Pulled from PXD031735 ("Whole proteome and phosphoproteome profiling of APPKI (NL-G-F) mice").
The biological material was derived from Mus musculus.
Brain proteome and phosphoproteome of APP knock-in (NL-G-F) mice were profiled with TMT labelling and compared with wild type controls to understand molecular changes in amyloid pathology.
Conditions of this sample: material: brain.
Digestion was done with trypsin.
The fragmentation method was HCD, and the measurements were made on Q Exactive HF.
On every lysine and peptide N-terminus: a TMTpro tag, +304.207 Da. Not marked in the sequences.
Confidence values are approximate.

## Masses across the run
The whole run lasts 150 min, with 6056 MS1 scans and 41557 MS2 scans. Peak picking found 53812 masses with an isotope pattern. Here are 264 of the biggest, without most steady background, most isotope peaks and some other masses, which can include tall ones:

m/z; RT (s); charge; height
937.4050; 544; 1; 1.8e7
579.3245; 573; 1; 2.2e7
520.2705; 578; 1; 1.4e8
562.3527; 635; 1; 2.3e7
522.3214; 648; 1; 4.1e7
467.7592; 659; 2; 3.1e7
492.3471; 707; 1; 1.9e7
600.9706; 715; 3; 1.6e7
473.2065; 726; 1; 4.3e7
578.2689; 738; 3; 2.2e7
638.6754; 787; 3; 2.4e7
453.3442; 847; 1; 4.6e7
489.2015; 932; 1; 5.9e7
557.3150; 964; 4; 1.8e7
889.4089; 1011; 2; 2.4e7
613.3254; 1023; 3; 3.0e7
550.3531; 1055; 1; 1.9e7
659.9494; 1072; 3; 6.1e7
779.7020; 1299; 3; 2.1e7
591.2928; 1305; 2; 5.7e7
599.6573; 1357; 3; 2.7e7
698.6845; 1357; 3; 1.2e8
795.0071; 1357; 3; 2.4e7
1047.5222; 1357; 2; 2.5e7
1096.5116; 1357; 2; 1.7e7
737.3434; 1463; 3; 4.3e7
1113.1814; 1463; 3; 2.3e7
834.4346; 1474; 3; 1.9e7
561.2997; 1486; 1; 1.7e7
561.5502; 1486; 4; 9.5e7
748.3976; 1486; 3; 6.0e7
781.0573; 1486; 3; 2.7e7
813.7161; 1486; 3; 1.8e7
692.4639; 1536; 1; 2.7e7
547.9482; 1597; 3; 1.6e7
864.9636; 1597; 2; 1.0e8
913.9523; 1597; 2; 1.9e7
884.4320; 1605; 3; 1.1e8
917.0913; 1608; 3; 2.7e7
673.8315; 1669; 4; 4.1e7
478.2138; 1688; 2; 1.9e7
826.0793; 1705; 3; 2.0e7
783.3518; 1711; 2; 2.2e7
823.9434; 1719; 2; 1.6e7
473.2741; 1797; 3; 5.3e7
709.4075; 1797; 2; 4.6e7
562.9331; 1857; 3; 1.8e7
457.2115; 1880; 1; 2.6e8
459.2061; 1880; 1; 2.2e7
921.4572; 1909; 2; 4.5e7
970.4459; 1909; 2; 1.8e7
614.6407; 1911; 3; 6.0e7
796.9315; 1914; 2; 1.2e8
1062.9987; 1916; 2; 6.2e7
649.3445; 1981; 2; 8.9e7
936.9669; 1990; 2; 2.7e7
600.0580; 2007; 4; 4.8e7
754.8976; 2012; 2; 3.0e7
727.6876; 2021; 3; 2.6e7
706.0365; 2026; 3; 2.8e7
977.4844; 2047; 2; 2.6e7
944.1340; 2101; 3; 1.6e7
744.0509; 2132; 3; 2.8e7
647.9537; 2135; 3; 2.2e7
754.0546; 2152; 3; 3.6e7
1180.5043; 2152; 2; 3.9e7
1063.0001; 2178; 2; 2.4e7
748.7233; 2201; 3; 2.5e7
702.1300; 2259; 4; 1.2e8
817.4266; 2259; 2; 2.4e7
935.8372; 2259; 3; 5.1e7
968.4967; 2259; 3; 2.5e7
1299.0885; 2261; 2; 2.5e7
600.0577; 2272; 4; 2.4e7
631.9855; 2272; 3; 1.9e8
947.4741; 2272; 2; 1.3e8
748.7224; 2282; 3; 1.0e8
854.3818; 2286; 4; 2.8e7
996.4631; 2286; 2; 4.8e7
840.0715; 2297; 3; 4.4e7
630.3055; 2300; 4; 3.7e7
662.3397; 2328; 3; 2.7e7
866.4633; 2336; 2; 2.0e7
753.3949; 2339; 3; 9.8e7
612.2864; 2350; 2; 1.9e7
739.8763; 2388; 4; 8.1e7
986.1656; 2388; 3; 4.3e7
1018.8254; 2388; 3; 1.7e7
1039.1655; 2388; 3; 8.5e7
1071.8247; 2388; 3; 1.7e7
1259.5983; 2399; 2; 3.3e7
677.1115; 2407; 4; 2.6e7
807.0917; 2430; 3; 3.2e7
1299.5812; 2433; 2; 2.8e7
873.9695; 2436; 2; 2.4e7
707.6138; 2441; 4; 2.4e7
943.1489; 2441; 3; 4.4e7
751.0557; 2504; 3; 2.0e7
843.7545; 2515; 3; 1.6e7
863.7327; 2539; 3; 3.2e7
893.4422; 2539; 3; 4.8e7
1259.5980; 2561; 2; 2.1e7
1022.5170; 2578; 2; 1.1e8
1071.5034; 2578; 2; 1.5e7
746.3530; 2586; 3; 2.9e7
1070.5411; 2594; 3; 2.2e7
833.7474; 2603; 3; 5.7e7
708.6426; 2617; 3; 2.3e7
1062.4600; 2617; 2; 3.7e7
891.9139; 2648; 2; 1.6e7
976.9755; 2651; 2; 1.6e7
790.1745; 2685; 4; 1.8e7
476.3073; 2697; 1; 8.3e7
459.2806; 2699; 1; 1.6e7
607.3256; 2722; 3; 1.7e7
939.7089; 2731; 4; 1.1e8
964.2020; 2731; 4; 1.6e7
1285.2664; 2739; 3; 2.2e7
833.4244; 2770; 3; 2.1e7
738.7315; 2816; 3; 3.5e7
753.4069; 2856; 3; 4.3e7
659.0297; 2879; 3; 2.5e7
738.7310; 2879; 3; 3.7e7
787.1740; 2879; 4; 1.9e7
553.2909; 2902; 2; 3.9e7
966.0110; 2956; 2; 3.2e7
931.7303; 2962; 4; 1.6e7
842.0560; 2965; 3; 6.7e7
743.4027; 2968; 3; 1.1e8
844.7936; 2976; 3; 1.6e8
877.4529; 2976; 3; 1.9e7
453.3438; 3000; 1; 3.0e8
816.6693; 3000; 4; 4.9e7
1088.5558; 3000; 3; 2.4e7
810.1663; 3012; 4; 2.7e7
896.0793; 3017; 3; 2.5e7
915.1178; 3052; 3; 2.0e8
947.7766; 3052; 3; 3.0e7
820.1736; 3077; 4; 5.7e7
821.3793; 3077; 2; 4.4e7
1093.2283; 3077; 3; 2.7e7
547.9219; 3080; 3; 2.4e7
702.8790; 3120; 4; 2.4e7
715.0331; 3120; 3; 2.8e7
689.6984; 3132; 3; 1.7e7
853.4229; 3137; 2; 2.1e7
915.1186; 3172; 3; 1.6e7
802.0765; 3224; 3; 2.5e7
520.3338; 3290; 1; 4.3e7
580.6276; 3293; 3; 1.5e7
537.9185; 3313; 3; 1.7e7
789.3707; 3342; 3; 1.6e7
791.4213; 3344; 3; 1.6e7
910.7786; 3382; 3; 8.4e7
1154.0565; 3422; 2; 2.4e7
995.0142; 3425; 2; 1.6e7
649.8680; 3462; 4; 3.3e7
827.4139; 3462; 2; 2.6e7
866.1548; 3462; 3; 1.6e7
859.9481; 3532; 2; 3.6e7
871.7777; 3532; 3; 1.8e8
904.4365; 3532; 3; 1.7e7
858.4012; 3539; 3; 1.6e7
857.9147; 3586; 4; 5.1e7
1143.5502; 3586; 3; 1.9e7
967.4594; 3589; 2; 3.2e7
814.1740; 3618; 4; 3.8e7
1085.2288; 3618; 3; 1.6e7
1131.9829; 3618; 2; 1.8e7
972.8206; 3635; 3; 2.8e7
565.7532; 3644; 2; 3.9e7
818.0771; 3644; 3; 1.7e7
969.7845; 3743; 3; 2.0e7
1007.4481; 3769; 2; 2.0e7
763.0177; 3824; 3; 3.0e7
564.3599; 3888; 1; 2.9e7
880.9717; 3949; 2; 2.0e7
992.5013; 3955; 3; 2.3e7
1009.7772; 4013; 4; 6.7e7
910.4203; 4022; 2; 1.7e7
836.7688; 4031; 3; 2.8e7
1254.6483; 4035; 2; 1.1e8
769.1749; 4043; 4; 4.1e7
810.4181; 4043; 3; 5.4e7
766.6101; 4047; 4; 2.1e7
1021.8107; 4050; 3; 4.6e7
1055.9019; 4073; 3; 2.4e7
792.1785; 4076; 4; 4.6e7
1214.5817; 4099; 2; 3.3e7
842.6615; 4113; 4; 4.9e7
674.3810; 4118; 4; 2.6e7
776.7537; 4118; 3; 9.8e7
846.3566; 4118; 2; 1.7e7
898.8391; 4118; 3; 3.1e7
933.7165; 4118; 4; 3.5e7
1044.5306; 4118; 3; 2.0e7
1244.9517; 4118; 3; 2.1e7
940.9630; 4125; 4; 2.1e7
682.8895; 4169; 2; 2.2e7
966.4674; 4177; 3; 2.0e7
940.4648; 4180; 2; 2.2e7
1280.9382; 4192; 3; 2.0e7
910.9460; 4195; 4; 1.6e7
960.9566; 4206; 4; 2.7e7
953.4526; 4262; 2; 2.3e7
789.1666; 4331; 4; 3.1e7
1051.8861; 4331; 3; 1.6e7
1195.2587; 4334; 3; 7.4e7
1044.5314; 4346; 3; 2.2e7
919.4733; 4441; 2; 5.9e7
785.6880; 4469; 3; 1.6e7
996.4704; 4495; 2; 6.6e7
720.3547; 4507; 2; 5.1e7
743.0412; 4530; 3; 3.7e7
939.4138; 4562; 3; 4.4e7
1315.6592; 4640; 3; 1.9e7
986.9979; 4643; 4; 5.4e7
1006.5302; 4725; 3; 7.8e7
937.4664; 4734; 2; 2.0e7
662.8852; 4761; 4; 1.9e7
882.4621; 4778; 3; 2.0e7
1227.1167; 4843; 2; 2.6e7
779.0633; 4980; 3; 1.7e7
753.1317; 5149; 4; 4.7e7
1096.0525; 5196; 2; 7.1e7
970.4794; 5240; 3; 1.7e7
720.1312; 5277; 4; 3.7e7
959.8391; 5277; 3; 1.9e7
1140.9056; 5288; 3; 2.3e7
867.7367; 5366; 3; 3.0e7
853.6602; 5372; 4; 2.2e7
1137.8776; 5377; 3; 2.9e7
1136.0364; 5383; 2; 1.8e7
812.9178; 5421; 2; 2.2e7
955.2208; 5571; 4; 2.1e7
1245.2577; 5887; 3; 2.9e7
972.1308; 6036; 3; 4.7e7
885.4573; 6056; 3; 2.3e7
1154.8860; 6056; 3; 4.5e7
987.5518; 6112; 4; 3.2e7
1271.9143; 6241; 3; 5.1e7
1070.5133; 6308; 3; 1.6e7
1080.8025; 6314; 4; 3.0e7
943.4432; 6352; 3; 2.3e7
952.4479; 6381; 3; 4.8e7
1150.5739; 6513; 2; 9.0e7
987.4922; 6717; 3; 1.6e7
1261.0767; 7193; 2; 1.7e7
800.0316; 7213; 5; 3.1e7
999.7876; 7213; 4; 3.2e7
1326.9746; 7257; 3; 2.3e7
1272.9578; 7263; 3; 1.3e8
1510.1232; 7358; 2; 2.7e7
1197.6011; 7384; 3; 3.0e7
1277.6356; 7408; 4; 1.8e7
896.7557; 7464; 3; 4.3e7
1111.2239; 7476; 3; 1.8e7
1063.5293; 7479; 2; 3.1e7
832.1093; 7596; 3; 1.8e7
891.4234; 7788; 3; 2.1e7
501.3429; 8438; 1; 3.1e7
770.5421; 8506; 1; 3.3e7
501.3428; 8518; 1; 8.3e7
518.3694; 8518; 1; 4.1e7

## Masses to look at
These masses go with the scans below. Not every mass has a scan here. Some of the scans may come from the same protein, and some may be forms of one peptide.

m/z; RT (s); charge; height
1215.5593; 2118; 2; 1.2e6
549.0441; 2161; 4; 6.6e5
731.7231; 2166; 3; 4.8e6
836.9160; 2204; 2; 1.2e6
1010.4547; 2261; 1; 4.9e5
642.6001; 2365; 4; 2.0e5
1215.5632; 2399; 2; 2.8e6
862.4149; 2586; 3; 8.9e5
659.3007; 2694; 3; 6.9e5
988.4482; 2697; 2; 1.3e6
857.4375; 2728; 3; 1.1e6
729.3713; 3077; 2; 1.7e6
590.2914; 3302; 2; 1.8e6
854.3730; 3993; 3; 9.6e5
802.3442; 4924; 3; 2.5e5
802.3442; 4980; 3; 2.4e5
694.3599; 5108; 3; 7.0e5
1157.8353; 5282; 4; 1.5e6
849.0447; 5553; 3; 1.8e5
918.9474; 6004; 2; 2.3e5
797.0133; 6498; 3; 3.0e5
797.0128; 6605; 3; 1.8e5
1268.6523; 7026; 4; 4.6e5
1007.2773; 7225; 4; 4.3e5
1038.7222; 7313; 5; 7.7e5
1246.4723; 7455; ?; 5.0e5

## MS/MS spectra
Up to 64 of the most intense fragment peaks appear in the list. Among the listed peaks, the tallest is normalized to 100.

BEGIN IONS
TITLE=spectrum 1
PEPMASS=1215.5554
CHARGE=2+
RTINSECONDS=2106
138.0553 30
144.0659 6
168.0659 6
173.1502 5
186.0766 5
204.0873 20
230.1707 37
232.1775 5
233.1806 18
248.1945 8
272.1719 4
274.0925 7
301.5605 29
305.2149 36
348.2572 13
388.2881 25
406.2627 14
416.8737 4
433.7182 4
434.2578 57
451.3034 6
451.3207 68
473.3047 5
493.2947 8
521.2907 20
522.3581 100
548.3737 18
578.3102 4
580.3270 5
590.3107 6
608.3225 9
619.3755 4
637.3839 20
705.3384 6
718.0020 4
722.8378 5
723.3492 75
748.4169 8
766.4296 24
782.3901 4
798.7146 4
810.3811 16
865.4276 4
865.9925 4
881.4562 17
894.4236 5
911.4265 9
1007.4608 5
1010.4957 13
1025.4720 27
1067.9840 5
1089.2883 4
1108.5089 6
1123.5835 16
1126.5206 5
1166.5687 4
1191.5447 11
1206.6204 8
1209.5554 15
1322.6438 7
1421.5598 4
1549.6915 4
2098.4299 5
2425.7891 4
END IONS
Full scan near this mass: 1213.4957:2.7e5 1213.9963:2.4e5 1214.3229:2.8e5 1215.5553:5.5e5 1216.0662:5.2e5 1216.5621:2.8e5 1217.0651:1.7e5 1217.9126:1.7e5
ID: ESSDSTNTT(ph)IEDEDAK
Estimated confidence: high, 99%
Fragment ions: y(2) = 522.3581, b(4) = 723.3492, y(1) = 451.3207, b(1) = 434.2578, whole tag = 305.2149, b(7) = 1025.4720, y(4) = 766.4296, b(2) = 521.2907, y(3) = 637.3839, y(5) = 881.4562, b(5) = 810.3811, y(7) = 1123.5835, b(9)-H3PO4 = 1209.5554, a(1) = 406.2627, y(6) = 1010.4957, b(6) = 911.4265, b(3) = 608.3225, a(2) = 493.2947, y(8)-H3PO4 = 1206.6204, y(4)-H2O = 748.4169, b(10)-H3PO4 = 1322.6438, b(4)-H2O = 705.3384, b(8)-H2O = 1108.5089, b(3)-H2O = 590.3107, b(8) = 1126.5206, b(7)-H2O = 1007.4608, a(3) = 580.3270, a(5) = 782.3901, precursor-H3PO4++ = 1166.5687, y(3)-H2O = 619.3755

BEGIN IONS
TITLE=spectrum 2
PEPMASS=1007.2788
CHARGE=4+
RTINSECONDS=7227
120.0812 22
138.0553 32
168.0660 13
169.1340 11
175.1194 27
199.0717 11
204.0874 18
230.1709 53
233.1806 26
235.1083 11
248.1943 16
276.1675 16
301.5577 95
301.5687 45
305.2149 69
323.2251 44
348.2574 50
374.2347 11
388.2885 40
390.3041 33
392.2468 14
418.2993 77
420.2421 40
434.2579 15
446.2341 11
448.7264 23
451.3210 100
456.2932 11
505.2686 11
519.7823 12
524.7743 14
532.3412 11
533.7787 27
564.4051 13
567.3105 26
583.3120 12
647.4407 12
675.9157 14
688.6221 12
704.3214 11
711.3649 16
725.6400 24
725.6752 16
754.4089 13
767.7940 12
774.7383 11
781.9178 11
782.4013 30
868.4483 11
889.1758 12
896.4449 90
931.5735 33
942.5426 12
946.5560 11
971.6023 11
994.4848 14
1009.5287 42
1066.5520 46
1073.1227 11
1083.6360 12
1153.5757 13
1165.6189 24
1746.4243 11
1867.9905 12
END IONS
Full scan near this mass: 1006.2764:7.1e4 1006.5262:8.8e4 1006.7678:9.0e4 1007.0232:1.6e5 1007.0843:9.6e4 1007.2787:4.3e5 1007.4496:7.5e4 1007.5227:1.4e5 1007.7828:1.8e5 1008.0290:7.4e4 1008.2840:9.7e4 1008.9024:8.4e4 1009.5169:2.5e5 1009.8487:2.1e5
ID: no peptide assigned

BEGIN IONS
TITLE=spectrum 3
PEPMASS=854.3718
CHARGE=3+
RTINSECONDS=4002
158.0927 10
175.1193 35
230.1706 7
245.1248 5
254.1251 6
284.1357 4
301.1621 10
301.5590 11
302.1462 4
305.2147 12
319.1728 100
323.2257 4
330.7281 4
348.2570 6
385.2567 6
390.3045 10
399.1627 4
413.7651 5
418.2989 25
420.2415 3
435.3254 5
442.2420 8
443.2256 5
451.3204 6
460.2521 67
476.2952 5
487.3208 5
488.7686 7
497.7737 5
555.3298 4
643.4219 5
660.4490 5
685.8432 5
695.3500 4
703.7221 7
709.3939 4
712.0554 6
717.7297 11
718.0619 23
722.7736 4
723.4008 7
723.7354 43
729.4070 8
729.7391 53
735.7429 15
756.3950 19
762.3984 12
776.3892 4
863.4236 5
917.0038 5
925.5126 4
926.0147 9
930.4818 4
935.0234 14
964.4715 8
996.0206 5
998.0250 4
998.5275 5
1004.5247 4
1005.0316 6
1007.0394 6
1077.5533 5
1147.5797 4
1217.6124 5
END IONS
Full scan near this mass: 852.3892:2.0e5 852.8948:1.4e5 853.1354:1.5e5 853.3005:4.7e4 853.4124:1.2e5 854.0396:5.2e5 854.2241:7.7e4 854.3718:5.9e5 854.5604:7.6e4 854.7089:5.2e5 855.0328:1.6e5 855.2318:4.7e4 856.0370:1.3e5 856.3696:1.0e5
ID: unknown

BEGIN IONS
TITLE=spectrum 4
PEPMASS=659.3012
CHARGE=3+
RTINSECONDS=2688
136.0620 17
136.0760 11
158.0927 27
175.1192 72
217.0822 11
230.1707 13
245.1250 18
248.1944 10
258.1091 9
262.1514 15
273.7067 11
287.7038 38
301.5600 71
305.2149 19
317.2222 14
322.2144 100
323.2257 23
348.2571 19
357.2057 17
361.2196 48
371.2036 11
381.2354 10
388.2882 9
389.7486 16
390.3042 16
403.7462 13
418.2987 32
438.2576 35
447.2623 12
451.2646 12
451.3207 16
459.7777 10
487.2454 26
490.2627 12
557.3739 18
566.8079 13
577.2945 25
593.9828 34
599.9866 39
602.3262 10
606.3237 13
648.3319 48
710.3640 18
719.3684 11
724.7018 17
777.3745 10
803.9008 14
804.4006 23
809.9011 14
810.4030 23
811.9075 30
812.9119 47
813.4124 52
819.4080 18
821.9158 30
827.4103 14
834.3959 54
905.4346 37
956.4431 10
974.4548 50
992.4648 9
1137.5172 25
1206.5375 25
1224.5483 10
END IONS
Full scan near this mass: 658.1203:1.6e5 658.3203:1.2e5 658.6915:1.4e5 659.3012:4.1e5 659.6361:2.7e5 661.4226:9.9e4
ID: LRS(ph)YS(ph)AGEASEVSR
Estimated confidence: fairly high, 95%
Fragment ions: b(3)-H3PO4++ = 322.2144, y(1) = 175.1192, y(8) = 834.3959, y(10)-H3PO4 = 974.4548, y(6) = 648.3319, y(3) = 361.2196, b(2)++ = 287.7038, y(9) = 905.4346, b(1) = 418.2987, y(1)-NH3 = 158.0927, b(5)-H3PO4++ = 487.2454, y(11)-H3PO4 = 1137.5172, y(5) = 577.2945, whole tag = 305.2149, b(2)-NH3 = 557.3739, y(2)-NH3 = 245.1250, a(1) = 390.3042, y(2) = 262.1514, b(4)-H3PO4++ = 403.7462, y(4) = 490.2627, internal SE = 217.0822, b(3)++ = 371.2036, imm(Y) = 136.0760, y(7) = 777.3745, internal AGE = 258.1091

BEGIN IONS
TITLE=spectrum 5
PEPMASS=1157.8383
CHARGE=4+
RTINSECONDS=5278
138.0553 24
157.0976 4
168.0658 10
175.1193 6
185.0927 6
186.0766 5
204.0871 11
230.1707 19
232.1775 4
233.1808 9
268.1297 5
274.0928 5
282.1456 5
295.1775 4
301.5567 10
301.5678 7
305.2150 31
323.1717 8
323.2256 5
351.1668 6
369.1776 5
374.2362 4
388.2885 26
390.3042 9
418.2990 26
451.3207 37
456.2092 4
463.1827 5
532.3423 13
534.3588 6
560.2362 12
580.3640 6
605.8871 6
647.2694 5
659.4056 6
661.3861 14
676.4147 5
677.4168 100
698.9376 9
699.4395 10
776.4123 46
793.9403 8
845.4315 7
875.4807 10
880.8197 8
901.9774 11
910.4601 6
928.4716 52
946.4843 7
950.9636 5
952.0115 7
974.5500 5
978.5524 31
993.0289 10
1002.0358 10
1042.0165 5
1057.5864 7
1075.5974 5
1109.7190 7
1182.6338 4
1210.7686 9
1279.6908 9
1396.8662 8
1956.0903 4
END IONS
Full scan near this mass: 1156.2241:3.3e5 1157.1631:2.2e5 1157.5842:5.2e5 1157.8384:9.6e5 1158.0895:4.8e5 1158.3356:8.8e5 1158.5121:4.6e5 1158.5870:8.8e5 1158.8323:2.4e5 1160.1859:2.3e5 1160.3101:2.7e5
ID: LNEN(deam)S(ph)TPEKTDVT(ph)PSTTSPPSYDSVTKPEK isolated at M+1
Estimated confidence: fairly high, 90%
Fragment ions: y(3) = 677.4168, b(4) = 776.4123, y(1) = 451.3207, whole tag = 305.2150, y(12)++ = 978.5524, b(1) = 418.2990, b(3) = 661.3861, b(2) = 532.3423, internal PPSYD = 560.2362, internal PEKTD = 875.4807, y(7)++ isotope = 699.4395, y(5) = 1210.7686, y(7)++ = 698.9376, a(1) = 390.3042, y(7) = 1396.8662, y(4) = 1109.7190, b(5)-H3PO4 = 845.4315, b(6)-H3PO4 = 946.4843, internal PS = 185.0927, y(3)-H2O = 659.4056, y(2) = 580.3640, y(5)++ = 605.8871, internal KT = 534.3588, internal PSYD = 463.1827, internal SPPS = 369.1776, b(11)-H2O++ = 950.9636, internal PEKTDV = 974.5500, internal SPP = 282.1456, internal PPSYDS = 647.2694, y(12) = 1956.0903, internal PS-CO = 157.0976

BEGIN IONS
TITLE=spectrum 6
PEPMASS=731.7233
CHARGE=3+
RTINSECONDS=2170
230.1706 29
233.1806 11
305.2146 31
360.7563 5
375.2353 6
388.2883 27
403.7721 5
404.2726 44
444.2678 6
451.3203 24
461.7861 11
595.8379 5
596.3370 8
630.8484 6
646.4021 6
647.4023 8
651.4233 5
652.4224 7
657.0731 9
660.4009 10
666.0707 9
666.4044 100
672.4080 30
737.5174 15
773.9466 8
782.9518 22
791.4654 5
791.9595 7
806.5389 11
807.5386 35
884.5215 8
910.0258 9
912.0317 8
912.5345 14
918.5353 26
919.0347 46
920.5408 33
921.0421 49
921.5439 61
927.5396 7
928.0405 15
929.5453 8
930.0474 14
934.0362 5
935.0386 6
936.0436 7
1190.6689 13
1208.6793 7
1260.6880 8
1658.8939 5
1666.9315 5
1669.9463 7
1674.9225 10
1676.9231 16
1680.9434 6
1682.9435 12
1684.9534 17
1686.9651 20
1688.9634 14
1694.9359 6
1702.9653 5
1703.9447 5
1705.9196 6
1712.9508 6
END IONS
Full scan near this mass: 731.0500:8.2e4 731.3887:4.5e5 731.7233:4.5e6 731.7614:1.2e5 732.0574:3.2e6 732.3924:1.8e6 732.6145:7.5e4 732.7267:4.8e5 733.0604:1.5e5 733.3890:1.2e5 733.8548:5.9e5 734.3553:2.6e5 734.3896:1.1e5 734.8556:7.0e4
ID: KS(ph)AS(ph)EDSIRK
Estimated confidence: high, 99%
Fragment ions: y(4)++ = 404.2726, y(4) = 807.5386, whole tag = 305.2146, y(1) = 451.3203, b(1) = 737.5174, b(2)-H3PO4 = 806.5389, y(5)++ = 461.7861, y(8)-H3PO4++ = 596.3370, b(2)-H3PO4++ = 403.7721, y(3)++ = 360.7563

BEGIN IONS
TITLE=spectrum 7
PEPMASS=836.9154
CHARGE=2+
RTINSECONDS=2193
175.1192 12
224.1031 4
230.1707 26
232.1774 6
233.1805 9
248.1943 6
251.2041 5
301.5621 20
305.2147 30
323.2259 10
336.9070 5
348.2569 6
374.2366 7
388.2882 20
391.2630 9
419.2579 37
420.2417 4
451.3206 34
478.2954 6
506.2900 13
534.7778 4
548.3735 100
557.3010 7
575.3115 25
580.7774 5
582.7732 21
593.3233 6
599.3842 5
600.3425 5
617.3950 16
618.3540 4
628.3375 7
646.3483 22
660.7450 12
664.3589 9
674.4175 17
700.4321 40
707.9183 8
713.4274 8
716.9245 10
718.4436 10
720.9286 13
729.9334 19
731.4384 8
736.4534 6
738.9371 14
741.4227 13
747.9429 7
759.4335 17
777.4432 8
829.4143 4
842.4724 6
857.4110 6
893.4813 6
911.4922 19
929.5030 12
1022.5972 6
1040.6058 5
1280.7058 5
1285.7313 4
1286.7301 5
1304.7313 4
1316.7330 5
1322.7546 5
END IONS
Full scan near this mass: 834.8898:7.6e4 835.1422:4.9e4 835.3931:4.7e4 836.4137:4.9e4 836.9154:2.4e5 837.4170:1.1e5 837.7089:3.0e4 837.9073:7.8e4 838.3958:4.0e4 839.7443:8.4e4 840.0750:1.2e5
ID: NSS(ph)AITS(ph)PK
Estimated confidence: medium, 80%
Runners-up: NSSAIT(ph)S(ph)PK (very low, 15%)
Fragment ions (first sequence): y(2) = 548.3735, b(1) = 419.2579, y(1) = 451.3206, whole tag = 305.2147, b(3)-H3PO4 = 575.3115, b(4)-H3PO4 = 646.3483, y(5)-H2O = 911.4922, b(5)-H3PO4 = 759.4335, y(3)-H3PO4 = 617.3950, b(2) = 506.2900, y(5) = 929.5030, y(4)-H3PO4 = 718.4436, a(1) = 391.2630, b(5) = 857.4110, a(2) = 478.2954, a(5) = 829.4143

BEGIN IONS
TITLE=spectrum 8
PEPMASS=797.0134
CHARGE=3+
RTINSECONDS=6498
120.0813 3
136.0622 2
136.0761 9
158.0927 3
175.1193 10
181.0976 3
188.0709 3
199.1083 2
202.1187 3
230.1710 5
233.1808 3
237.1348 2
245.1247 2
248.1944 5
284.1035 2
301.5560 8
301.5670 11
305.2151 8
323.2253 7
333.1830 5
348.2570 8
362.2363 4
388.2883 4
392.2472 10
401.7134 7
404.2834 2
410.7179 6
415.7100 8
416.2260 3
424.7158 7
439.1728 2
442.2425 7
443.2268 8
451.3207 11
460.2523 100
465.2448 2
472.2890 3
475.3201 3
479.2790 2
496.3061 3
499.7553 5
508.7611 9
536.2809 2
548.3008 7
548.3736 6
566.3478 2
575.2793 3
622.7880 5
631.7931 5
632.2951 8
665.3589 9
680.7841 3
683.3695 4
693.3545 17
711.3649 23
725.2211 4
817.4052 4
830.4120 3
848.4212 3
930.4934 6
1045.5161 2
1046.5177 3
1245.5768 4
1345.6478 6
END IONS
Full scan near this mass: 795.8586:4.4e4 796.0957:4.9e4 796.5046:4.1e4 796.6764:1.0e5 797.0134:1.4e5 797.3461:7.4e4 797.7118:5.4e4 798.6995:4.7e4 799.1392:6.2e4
ID: SSS(ph)YHVS(ph)MDLLEDPTSR isolated at M+1
Estimated confidence: fairly high, 95%
Fragment ions: y(4) = 460.2523, b(4)-H3PO4 = 711.3649, y(1) = 175.1193, b(1) = 392.2472, imm(Y) = 136.0761, y(4)-NH3 = 443.2268, whole tag = 305.2151, b(3)-H3PO4 = 548.3008, b(5)-H3PO4++ = 424.7158, y(4)-H2O = 442.2425, y(8) = 930.4934, y(7) = 817.4052, y(11)-H3PO4 = 1245.5768, y(5) = 575.2793, y(1)-NH3 = 158.0927, y(9) isotope = 1046.5177, b(5)-H3PO4 = 848.4212, internal PT-H2O = 181.0976, b(9)-H3PO4++ = 680.7841, internal HV = 237.1348, y(2)-NH3 = 245.1247, internal PT = 199.1083, b(2) = 479.2790, y(9) = 1045.5161

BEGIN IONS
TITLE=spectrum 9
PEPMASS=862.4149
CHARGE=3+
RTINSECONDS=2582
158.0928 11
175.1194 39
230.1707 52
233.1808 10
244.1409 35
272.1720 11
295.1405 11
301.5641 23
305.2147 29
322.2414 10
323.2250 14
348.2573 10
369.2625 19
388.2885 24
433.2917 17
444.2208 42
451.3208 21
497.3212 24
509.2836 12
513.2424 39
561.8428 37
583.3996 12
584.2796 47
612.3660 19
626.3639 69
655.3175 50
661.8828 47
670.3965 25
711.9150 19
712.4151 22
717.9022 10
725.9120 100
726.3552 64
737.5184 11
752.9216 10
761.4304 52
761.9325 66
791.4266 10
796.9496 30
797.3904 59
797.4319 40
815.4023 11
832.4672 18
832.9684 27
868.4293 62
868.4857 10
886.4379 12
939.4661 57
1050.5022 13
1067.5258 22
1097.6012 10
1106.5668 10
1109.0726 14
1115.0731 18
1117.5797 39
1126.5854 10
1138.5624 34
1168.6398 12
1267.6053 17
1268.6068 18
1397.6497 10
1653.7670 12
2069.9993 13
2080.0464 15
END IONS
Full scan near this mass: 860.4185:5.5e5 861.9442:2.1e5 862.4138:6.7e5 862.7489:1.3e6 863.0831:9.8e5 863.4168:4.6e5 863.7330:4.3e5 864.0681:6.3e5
ID: KQQEEAQAAAAAAS(ph)AES(ph)R
Estimated confidence: high, 99%
Fragment ions: b(7)++ = 725.9120, b(5)++ = 626.3639, b(8)++ isotope = 761.9325, b(8)++ = 761.4304, b(6)++ = 661.8828, y(4)-H3PO4 = 444.2208, y(1) = 175.1194, b(4)++ = 561.8428, y(2)-H3PO4 = 244.1409, b(9)++ = 796.9496, whole tag = 305.2147, b(10)++ isotope = 832.9684, b(3)++ = 497.3212, b(1)++ = 369.2625, b(10)++ = 832.4672, b(2)++ = 433.2917, b(1) = 737.5184, y(1)-NH3 = 158.0928, b(8)-NH3++ = 752.9216

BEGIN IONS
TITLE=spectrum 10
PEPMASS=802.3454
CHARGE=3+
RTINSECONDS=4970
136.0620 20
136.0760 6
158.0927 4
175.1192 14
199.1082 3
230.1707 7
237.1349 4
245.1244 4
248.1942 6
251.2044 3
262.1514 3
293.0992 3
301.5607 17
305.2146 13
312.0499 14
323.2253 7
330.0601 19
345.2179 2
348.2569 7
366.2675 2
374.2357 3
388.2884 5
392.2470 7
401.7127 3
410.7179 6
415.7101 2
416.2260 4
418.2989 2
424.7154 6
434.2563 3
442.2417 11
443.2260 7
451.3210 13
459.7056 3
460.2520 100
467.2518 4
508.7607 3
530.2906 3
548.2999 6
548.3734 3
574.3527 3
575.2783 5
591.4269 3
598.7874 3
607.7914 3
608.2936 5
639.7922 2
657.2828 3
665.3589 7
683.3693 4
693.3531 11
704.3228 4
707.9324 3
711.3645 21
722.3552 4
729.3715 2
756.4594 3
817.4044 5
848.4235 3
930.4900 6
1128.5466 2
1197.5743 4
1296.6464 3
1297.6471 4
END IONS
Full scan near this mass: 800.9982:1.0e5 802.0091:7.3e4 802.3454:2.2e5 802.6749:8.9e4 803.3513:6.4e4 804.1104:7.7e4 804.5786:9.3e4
ID: SSS(ph)YHVS(ph)M(ox)DLLEDPTSR isolated at M+1
Estimated confidence: low, 60%
Runners-up: SS(ph)SYHVS(ph)M(ox)DLLEDPTSR isolated at M+1 (very low, 35%)
Fragment ions (first sequence): y(4) = 460.2520, b(4)-H3PO4 = 711.3645, y(1) = 175.1192, whole tag = 305.2146, y(4)-H2O = 442.2417, y(4)-NH3 = 443.2260, b(1) = 392.2470, b(5)-H3PO4++ = 424.7154, y(8) = 930.4900, imm(Y) = 136.0760, b(3)-H3PO4 = 548.2999, y(5) = 575.2783, y(7) = 817.4044, y(1)-NH3 = 158.0927, internal HV = 237.1349, y(6) = 704.3228, y(2)-NH3 = 245.1244, b(5)-H3PO4 = 848.4235, y(2) = 262.1514, internal PT = 199.1082

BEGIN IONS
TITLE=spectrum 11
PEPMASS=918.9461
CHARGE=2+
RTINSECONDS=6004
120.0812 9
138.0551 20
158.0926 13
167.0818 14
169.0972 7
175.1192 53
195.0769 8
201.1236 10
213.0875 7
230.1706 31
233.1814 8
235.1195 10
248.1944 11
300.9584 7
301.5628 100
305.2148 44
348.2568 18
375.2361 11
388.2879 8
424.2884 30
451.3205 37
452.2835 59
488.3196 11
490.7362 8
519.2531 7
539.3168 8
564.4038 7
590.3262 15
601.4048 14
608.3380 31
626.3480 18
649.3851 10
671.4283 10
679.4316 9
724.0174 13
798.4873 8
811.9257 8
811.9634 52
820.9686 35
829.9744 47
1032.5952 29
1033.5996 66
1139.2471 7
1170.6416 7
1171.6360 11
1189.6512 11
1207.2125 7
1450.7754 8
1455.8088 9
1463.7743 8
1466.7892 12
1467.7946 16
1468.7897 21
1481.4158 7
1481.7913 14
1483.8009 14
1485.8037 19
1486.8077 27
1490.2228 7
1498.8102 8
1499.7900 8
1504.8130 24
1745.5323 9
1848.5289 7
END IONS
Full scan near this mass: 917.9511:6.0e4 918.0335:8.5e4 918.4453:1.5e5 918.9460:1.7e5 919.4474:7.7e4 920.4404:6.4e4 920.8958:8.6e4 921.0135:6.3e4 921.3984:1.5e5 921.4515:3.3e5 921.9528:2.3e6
ID: FSS(ph)PHQS(ph)LLSIR isolated at M+1
Estimated confidence: high, 98%
Fragment ions: y(9)-H3PO4 isotope = 1033.5996, b(1) = 452.2835, y(1) = 175.1192, whole tag = 305.2148, b(3)-H3PO4 = 608.3380, a(1) = 424.2884, y(9)-H3PO4 = 1032.5952, y(5) = 601.4048, y(1)-NH3 = 158.0926, y(4) = 488.3196, y(3) = 375.2361, imm(F) = 120.0812, y(7)-H3PO4 = 798.4873, b(2) = 539.3168

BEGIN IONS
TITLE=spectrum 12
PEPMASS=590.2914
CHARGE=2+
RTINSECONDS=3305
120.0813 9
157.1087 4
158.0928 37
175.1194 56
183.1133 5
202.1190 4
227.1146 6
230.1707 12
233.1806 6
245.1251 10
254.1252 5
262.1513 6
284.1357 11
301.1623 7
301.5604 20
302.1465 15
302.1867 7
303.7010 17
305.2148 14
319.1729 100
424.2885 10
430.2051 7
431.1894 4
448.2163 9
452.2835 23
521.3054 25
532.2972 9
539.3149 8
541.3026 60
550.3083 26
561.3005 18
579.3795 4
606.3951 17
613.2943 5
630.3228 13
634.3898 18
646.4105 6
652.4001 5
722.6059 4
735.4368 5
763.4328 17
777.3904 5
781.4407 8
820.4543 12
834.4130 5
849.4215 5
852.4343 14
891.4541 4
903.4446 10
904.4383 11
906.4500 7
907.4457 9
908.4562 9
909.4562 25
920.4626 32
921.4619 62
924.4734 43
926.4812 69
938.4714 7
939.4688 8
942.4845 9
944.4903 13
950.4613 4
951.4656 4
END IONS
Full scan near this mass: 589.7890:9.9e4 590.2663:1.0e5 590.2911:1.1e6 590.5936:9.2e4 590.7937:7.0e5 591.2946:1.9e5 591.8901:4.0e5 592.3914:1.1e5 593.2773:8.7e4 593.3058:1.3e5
ID: FS(ph)LEGSR
Estimated confidence: high, 99%
Fragment ions: y(3) = 319.1729, precursor-H3PO4++ = 541.3026, y(1) = 175.1194, y(1)-NH3 = 158.0928, b(2)-H3PO4 = 521.3054, b(1) = 452.2835, b(3)-H3PO4 = 634.3898, y(5) = 561.3005, b(4)-H3PO4 = 763.4328, y(3)-NH3 = 302.1465, whole tag = 305.2148, y(6)-H3PO4 = 630.3228, b(5)-H3PO4 = 820.4543, a(1) = 424.2885, y(2)-NH3 = 245.1251, y(4) = 448.2163, imm(F) = 120.0813, y(3)-H2O = 301.1623, y(4)-H2O = 430.2051, y(2) = 262.1513, y(1)-H2O = 157.1087, y(4)-NH3 = 431.1894

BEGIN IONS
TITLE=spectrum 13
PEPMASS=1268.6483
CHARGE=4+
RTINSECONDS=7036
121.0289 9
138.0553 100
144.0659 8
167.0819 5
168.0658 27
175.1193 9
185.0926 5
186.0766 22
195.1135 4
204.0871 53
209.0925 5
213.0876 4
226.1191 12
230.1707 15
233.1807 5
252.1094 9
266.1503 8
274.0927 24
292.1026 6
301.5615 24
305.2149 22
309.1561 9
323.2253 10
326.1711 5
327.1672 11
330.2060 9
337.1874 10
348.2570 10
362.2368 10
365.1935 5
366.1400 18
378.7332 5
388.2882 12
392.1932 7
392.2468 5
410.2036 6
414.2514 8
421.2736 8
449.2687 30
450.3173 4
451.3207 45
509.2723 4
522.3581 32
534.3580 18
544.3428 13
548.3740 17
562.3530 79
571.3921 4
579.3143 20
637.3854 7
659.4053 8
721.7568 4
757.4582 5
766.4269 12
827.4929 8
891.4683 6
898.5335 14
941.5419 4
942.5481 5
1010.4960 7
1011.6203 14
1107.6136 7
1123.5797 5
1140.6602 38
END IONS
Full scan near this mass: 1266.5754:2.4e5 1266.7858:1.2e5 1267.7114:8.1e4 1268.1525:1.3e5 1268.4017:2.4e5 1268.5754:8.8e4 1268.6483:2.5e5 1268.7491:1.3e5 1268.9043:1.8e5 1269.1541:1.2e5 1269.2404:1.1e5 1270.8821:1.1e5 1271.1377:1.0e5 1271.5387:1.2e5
ID: GSLPPAALEPQTTVIHNPVDGIKES(ph)SDSTNTTIEDEDAK isolated at M+2
Estimated confidence: very low, 10%
Runners-up: GSLPPAALEPQTTVIHNPVDGIKESSDS(ph)TNTTIEDEDAK isolated at M+2 (very low, 10%); GSLPPAALEPQTTVIHNPVDGIKESS(ph)DSTNTTIEDEDAK isolated at M+2 (very low, 10%); GSLPPAALEPQTT(ph)VIHNPVDGIKESSDSTNTTIEDEDAK isolated at M+2 (very low, 10%)
Fragment ions (first sequence): b(3) = 562.3530, y(1) = 451.3207, b(9) = 1140.6602, y(2) = 522.3581, b(2) = 449.2687, whole tag = 305.2149, internal PPAALE = 579.3143, a(3) = 534.3580, b(7) = 898.5335, b(8) = 1011.6203, b(3)-H2O = 544.3428, y(4) = 766.4269, internal PQT = 327.1672, b(1) = 362.2368, internal PPAA = 337.1874, internal PQT-H2O = 309.1561, internal PPA = 266.1503, b(4) = 659.4053, b(6) = 827.4929, a(2) = 421.2736, y(6) = 1010.4960, y(3) = 637.3854, y(7) = 1123.5797, internal IHN = 365.1935

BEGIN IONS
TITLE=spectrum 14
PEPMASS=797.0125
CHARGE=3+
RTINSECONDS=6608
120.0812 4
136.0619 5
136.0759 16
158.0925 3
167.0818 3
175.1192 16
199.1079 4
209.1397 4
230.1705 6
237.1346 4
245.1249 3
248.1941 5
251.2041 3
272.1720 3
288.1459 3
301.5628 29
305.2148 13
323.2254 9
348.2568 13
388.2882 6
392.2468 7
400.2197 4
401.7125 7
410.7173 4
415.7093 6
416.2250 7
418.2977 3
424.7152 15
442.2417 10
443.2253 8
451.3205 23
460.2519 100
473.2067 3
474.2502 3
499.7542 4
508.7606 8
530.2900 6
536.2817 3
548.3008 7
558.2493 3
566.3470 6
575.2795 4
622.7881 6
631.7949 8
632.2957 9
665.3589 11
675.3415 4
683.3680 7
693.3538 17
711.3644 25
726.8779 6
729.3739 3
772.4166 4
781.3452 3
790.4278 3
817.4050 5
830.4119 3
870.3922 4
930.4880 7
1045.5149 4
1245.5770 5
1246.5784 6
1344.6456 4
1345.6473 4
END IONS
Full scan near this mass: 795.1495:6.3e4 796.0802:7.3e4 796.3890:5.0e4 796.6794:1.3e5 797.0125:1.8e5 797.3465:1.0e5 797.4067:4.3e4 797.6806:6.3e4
ID: SSS(ph)YHVS(ph)MDLLEDPTSR isolated at M+1
Estimated confidence: low, 55%
Runners-up: SS(ph)SYHVS(ph)MDLLEDPTSR isolated at M+1 (low, 40%)
Fragment ions (first sequence): y(4) = 460.2519, b(4)-H3PO4 = 711.3644, y(1) = 175.1192, imm(Y) = 136.0759, b(5)-H3PO4++ = 424.7152, whole tag = 305.2148, y(4)-H2O = 442.2417, y(4)-NH3 = 443.2253, b(1) = 392.2468, y(8) = 930.4880, b(3)-H3PO4 = 548.3008, y(11)-H3PO4 isotope = 1246.5784, y(11)-H3PO4 = 1245.5770, y(7) = 817.4050, internal HV = 237.1346, y(5) = 575.2795, y(12)-H3PO4 isotope = 1345.6473, internal PT = 199.1079, y(12)-H3PO4 = 1344.6456, y(9) = 1045.5149, internal HV-CO = 209.1397, y(1)-NH3 = 158.0925, y(5)++ = 288.1459, b(6)-H3PO4++ = 474.2502, y(5)-NH3 = 558.2493, y(2)-NH3 = 245.1249, y(13)-H2O++ = 781.3452

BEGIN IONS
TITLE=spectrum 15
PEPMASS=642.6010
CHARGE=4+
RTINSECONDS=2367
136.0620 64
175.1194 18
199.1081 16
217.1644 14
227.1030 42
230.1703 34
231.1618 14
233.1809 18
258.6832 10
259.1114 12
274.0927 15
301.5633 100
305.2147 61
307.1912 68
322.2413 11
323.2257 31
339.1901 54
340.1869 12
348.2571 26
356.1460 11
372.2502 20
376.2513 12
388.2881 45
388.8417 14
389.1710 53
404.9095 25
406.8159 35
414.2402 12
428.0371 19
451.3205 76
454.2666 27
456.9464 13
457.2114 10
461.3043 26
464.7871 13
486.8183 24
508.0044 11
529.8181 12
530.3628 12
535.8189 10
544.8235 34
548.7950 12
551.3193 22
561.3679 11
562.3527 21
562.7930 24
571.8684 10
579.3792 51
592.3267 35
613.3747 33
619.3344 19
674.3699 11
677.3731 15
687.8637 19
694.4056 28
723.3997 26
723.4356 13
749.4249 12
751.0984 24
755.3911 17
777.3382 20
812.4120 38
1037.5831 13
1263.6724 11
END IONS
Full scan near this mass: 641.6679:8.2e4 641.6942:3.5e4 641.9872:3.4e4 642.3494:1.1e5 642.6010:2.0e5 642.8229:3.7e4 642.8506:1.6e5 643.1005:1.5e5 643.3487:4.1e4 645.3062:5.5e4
ID: RM(ox)S(ph)PKPELTEDQK
Estimated confidence: high, 99%
Fragment ions: y(1) = 451.3205, whole tag = 305.2147, b(3)-H3PO4++ = 339.1901, y(2) = 579.3792, y(3) = 694.4056, y(2)-NH3 = 562.3527, b(3)-H3PO4 = 677.3731, b(1)++ = 231.1618, y(6) = 1037.5831, y(8) = 1263.6724, y(2)-H2O = 561.3679

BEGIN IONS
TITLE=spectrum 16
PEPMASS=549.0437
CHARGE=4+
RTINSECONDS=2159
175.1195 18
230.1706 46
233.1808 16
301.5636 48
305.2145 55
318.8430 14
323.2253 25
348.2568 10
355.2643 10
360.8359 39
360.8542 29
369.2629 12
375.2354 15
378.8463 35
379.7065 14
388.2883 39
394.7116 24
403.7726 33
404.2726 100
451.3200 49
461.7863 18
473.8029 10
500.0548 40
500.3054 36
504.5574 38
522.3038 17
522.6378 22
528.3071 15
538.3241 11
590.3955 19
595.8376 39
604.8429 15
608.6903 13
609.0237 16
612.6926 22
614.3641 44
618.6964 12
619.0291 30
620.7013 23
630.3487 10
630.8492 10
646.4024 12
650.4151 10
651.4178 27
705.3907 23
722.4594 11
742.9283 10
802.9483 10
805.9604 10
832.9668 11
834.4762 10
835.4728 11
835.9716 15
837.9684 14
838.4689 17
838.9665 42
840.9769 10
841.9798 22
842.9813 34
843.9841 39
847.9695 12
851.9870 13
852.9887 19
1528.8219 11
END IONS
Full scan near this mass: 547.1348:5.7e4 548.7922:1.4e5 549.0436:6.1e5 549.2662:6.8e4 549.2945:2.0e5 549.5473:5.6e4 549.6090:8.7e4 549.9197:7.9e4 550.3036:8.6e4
Same neutral mass as scan 6, in a different charge state and at about the same time. Recurring here: that scan's y(1), y(4)++ and y(5)++.
ID: KS(ph)AS(ph)EDSIRK
Estimated confidence: high, 98%
Fragment ions: y(4)++ = 404.2726, whole tag = 305.2145, y(1) = 451.3200, b(2)-H3PO4++ = 403.7726, y(2)-NH3 = 590.3955, y(5)++ = 461.7863, b(1)++ = 369.2629

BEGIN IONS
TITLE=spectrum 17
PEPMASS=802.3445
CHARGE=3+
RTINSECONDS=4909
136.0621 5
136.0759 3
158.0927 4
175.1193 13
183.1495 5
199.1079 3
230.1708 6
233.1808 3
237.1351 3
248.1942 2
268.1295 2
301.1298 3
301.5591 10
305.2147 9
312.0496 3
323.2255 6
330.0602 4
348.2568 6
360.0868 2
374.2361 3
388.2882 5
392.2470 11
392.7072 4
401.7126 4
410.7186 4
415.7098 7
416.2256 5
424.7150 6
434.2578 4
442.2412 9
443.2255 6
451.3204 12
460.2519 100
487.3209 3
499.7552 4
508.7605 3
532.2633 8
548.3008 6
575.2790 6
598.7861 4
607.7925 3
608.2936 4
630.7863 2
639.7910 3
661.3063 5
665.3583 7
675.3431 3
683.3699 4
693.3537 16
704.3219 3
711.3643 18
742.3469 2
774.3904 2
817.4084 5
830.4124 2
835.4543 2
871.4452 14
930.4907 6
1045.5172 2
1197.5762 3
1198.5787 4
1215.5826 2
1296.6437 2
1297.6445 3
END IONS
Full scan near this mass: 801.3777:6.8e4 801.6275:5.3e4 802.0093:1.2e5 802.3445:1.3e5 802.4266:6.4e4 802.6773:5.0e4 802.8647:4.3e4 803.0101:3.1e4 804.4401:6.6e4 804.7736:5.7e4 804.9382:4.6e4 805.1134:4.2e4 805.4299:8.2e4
ID: SSS(ph)YHVS(ph)M(ox)DLLEDPTSR isolated at M+1
Estimated confidence: low, 60%
Runners-up: SS(ph)SYHVS(ph)M(ox)DLLEDPTSR isolated at M+1 (very low, 35%); S(ph)SSYHVS(ph)M(ox)DLLEDPTSR isolated at M+1 (very low, 5%)
Fragment ions (first sequence): y(4) = 460.2519, b(4)-H3PO4 = 711.3643, y(1) = 175.1193, b(1) = 392.2470, whole tag = 305.2147, y(4)-H2O = 442.2412, y(8) = 930.4907, b(3)-H3PO4 = 548.3008, b(5)-H3PO4++ = 424.7150, y(4)-NH3 = 443.2255, y(5) = 575.2790, y(7) = 817.4084, y(1)-NH3 = 158.0927, internal HV = 237.1351, y(6) = 704.3219, imm(Y) = 136.0759, internal PT = 199.1079, internal YH = 301.1298, y(9) = 1045.5172

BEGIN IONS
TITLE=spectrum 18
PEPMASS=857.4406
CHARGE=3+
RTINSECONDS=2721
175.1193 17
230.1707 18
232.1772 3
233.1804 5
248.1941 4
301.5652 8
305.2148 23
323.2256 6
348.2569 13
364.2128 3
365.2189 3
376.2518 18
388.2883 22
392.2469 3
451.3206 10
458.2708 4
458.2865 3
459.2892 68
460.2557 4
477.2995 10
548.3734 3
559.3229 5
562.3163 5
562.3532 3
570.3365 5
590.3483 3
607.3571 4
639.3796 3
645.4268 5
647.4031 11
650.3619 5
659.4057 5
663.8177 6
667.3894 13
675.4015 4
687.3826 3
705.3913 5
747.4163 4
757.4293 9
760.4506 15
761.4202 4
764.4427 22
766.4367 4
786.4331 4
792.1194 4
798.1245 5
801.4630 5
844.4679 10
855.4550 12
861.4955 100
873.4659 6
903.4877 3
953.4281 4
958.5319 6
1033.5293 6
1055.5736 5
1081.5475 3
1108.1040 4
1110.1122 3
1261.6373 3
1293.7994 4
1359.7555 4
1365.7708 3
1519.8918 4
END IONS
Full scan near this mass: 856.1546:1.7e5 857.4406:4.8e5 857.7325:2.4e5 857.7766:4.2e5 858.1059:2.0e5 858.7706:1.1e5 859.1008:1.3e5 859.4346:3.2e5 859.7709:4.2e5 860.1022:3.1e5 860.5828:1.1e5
ID: AT(ph)PTES(ph)PEKPPPPAVQR
Estimated confidence: medium, 65%
Runners-up: ATPT(ph)ES(ph)PEKPPPPAVQR (very low, 30%)
Fragment ions (first sequence): y(8) = 861.4955, b(2)-H3PO4 = 459.2892, whole tag = 305.2148, y(7) = 764.4427, b(1) = 376.2518, y(1) = 175.1193, y(11)++ = 760.4506, y(6) = 667.3894, a(1) = 348.2569, y(9)++ = 647.4031, y(8)-NH3 = 844.4679, y(15)-H3PO4++ = 958.5319, internal PEK = 659.4057, y(5) = 570.3365, internal PPPPAV = 559.3229, y(6)-NH3 = 650.3619, y(7)-NH3 = 747.4163, y(11) = 1519.8918, y(9) = 1293.7994, b(6)-H3PO4 = 953.4281, internal PPPPA = 460.2557, b(5)-H3PO4 = 786.4331, internal PPAV = 365.2189, internal EK = 562.3532

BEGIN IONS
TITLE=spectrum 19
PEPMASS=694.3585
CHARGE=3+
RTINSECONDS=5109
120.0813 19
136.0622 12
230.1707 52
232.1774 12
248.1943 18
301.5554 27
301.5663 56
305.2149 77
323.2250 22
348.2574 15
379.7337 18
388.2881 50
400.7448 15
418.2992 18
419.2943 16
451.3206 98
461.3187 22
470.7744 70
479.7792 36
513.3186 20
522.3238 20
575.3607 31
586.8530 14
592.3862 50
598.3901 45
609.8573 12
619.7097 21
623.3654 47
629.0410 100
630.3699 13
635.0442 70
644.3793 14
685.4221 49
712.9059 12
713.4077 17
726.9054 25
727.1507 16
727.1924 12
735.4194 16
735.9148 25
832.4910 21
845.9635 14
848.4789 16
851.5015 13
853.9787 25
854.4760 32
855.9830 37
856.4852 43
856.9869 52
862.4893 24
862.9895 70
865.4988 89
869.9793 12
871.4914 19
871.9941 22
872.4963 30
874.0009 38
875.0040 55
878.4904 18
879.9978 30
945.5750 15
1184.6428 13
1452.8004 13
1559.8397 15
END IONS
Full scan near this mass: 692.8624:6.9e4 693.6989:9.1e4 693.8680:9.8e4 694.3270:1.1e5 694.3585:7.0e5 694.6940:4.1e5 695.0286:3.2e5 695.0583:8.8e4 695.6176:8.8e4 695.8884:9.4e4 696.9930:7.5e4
ID: RNS(ph)RAS(ph)LFSFK
Estimated confidence: fairly high, 90%
Runners-up: RNS(ph)RASLFS(ph)FK (very low, 10%)
Fragment ions (first sequence): y(1) = 451.3206, whole tag = 305.2149, y(3) = 685.4221, y(2) = 598.3901, b(2) = 575.3607, b(1) = 461.3187, y(4) = 832.4910, imm(F) = 120.0813, b(4)-H3PO4++ = 400.7448, y(5) = 945.5750, b(3)-H3PO4 = 644.3793

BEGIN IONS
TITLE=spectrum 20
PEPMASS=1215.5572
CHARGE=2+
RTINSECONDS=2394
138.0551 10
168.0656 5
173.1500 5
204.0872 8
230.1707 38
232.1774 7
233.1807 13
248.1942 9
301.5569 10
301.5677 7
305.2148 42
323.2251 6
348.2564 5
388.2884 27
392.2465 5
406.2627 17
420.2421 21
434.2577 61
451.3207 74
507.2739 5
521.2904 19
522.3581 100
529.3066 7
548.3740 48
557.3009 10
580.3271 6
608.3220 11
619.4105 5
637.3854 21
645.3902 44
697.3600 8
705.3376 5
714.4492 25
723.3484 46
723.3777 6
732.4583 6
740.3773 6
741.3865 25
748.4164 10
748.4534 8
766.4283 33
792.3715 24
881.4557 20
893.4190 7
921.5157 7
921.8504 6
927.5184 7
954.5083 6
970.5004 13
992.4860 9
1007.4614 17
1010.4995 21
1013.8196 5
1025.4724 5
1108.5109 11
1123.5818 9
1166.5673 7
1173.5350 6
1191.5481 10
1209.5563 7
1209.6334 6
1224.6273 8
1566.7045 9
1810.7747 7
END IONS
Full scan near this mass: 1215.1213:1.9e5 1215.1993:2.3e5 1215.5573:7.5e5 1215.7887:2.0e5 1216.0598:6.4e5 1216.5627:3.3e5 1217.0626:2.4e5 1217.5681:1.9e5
Same precursor as scan 1, but 5 min later. A modification may sit on another residue here, which would move the fragments between the two sites. The peaks in common include that scan's b(7), y(1), y(2), y(3), y(4), y(5), y(6) and y(7).
ID: ESSDSTNT(ph)TIEDEDAK
Estimated confidence: medium, 70%
Runners-up: ESSDS(ph)TNTTIEDEDAK (very low, 15%); ESSDST(ph)NTTIEDEDAK (very low, 5%)
Fragment ions (first sequence): y(2) = 522.3581, y(1) = 451.3207, b(1) = 434.2577, b(4) = 723.3484, whole tag = 305.2148, y(4) = 766.4283, b(5)-H2O = 792.3715, y(6) = 1010.4995, y(3) = 637.3854, y(5) = 881.4557, b(2) = 521.2904, a(1) = 406.2627, b(7)-H2O = 1007.4614, b(3) = 608.3220, b(8)-H3PO4 = 1108.5109, y(4)-H2O = 748.4164, y(6)-H2O = 992.4860, b(12)-H3PO4 = 1566.7045, y(7) = 1123.5818, y(8) = 1224.6273, precursor-H3PO4++ = 1166.5673, b(6)-H2O = 893.4190, b(14)-H3PO4 = 1810.7747, b(9)-H3PO4 = 1209.5563, a(3) = 580.3271, b(4)-H2O = 705.3376, b(7) = 1025.4724

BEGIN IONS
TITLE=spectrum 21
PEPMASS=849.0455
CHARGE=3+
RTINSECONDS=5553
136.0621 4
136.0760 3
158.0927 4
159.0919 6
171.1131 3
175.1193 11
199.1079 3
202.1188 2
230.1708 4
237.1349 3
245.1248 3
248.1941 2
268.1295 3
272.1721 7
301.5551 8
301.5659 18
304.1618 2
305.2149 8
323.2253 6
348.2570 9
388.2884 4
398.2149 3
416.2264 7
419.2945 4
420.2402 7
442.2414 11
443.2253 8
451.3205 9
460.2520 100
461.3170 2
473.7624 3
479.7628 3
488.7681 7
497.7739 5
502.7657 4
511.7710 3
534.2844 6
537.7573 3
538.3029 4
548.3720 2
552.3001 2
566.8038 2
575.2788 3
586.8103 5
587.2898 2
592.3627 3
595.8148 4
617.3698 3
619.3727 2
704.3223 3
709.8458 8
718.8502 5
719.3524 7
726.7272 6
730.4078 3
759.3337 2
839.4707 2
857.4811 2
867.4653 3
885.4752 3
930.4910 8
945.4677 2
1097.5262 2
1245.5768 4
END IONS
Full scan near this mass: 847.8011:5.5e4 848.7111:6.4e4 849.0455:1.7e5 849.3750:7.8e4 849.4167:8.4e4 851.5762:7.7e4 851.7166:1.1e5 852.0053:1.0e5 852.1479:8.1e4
ID: RS(ph)SSYHVS(ph)MDLLEDPTSR isolated at M+1
Estimated confidence: low, 40%
Runners-up: RSS(ph)SYHVS(ph)MDLLEDPTSR isolated at M+1 (very low, 35%); RSSS(ph)YHVS(ph)MDLLEDPTSR isolated at M+1 (very low, 20%)
Fragment ions (first sequence): y(4) = 460.2520, y(1) = 175.1193, y(4)-H2O = 442.2414, y(8) = 930.4910, y(4)-NH3 = 443.2253, whole tag = 305.2149, b(6)-H3PO4++ = 502.7657, y(1)-NH3 = 158.0927, y(11)-H3PO4 = 1245.5768, y(2)-NH3 = 245.1248, b(3)-H3PO4 = 617.3698, internal HV = 237.1349, y(5) = 575.2788, internal PT = 199.1079, b(5)-H3PO4 = 867.4653, imm(Y) = 136.0760, internal PT-CO = 171.1131, y(6) = 704.3223, b(1) = 461.3170, b(7)-H3PO4++ = 552.3001

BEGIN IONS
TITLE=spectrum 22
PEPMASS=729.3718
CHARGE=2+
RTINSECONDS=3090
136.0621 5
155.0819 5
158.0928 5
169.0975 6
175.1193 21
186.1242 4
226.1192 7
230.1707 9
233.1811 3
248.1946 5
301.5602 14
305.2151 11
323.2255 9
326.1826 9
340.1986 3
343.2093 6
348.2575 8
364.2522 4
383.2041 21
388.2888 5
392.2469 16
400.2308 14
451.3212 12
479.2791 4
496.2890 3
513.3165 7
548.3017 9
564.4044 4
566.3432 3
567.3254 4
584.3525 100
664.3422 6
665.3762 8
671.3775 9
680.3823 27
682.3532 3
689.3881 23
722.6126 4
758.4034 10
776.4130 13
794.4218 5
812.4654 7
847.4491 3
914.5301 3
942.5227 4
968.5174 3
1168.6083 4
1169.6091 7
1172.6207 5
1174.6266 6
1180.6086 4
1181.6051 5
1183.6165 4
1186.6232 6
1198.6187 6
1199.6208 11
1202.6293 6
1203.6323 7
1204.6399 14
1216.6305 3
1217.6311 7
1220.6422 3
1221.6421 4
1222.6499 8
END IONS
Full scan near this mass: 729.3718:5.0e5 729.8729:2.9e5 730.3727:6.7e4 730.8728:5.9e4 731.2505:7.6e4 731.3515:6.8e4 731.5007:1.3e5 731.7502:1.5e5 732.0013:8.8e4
ID: SSS(ph)LDALGPAR
Estimated confidence: high, 98%
Fragment ions: y(6) = 584.3525, precursor-H3PO4++ = 680.3823, y(1) = 175.1193, y(4)-NH3 = 383.2041, b(1) = 392.2469, y(4) = 400.2308, b(5)-H3PO4 = 776.4130, whole tag = 305.2151, y(3)-NH3 = 326.1826, b(3)-H3PO4 = 548.3017, internal GPA = 226.1192, y(5) = 513.3165, y(8) = 812.4654, y(3) = 343.2093, internal PA = 169.0975, internal GP = 155.0819, y(1)-NH3 = 158.0928, a(1) = 364.2522, b(2) = 479.2791, y(6)-NH3 = 567.3254, y(10)-H3PO4 = 968.5174, y(7)-NH3 = 682.3532, b(6)-H3PO4 = 847.4491, y(5)-NH3 = 496.2890

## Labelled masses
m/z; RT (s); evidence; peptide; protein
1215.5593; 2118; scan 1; ESSDSTNTT(ph)IEDEDAK; Camk2b
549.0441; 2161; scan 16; KS(ph)AS(ph)EDSIRK; Scn2a
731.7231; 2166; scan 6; KS(ph)AS(ph)EDSIRK; Scn2a
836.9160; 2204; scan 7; NSS(ph)AITS(ph)PK (site uncertain); Camk2b
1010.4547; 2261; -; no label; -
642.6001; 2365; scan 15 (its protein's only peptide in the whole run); RM(ox)S(ph)PKPELTEDQK; Cetn2 (rests on one peptide)
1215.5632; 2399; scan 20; ESSDSTNT(ph)TIEDEDAK (site uncertain); Camk2b
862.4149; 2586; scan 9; KQQEEAQAAAAAAS(ph)AES(ph)R; Scn2a
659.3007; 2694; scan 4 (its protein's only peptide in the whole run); LRS(ph)YS(ph)AGEASEVSR; Hecw1 (rests on one peptide)
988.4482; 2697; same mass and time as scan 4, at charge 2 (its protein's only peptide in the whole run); LRS(ph)YS(ph)AGEASEVSR; Hecw1 (rests on one peptide)
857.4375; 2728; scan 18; AT(ph)PTES(ph)PEKPPPPAVQR (site uncertain); Uncharacterized protein C1orf198 homolog (Q8C3W1)
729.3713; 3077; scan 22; SSS(ph)LDALGPAR; Uncharacterized protein C1orf198 homolog (Q8C3W1)
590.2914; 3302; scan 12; FS(ph)LEGSR; Scn2a
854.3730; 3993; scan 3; no label; -
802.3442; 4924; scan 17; SSS(ph)YHVS(ph)M(ox)DLLEDPTSR isolated at M+1 (site uncertain); Scn2a
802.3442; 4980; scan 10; SSS(ph)YHVS(ph)M(ox)DLLEDPTSR isolated at M+1 (site uncertain); Scn2a
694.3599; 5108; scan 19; RNS(ph)RAS(ph)LFSFK (site uncertain); Scn2a
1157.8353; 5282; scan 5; LNEN(deam)S(ph)TPEKTDVT(ph)PSTTSPPSYDSVTKPEK isolated at M+1; Scn2a
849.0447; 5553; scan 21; RS(ph)SSYHVS(ph)MDLLEDPTSR isolated at M+1 (site uncertain); Scn2a
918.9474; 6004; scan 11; FSS(ph)PHQS(ph)LLSIR isolated at M+1; Scn2a
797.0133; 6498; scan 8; SSS(ph)YHVS(ph)MDLLEDPTSR isolated at M+1; Scn2a
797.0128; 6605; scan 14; SSS(ph)YHVS(ph)MDLLEDPTSR isolated at M+1 (site uncertain); Scn2a
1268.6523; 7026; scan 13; GSLPPAALEPQTTVIHNPVDGIKES(ph)SDSTNTTIEDEDAK isolated at M+2 (only a guess); Camk2b, if the peptide is right
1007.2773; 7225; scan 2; no label; -
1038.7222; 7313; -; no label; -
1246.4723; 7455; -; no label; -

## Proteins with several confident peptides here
- Scans 1, 7 and 20: 2 peptides of Calcium/calmodulin-dependent protein kinase type II subunit beta (Camk2b, P28652). These scans cover residues 361-369 and 393-408 of its 542 residues. Scan 13 may belong here too.
- Scans 5, 6, 8, 9, 10, 11, 12, 14, 16, 17, 19 and 21: 8 peptides of Sodium channel protein type 2 subunit alpha (Scn2a, B1AWN6). These scans cover residues 455-472, 525-534, 539-545, 552-563, 571-581, 685-702 and 1955-1984 of its 2006 residues.
- Scans 18 and 22: 2 peptides of Uncharacterized protein C1orf198 homolog (Q8C3W1). These scans cover residues 174-184 and 273-289 of its 322 residues.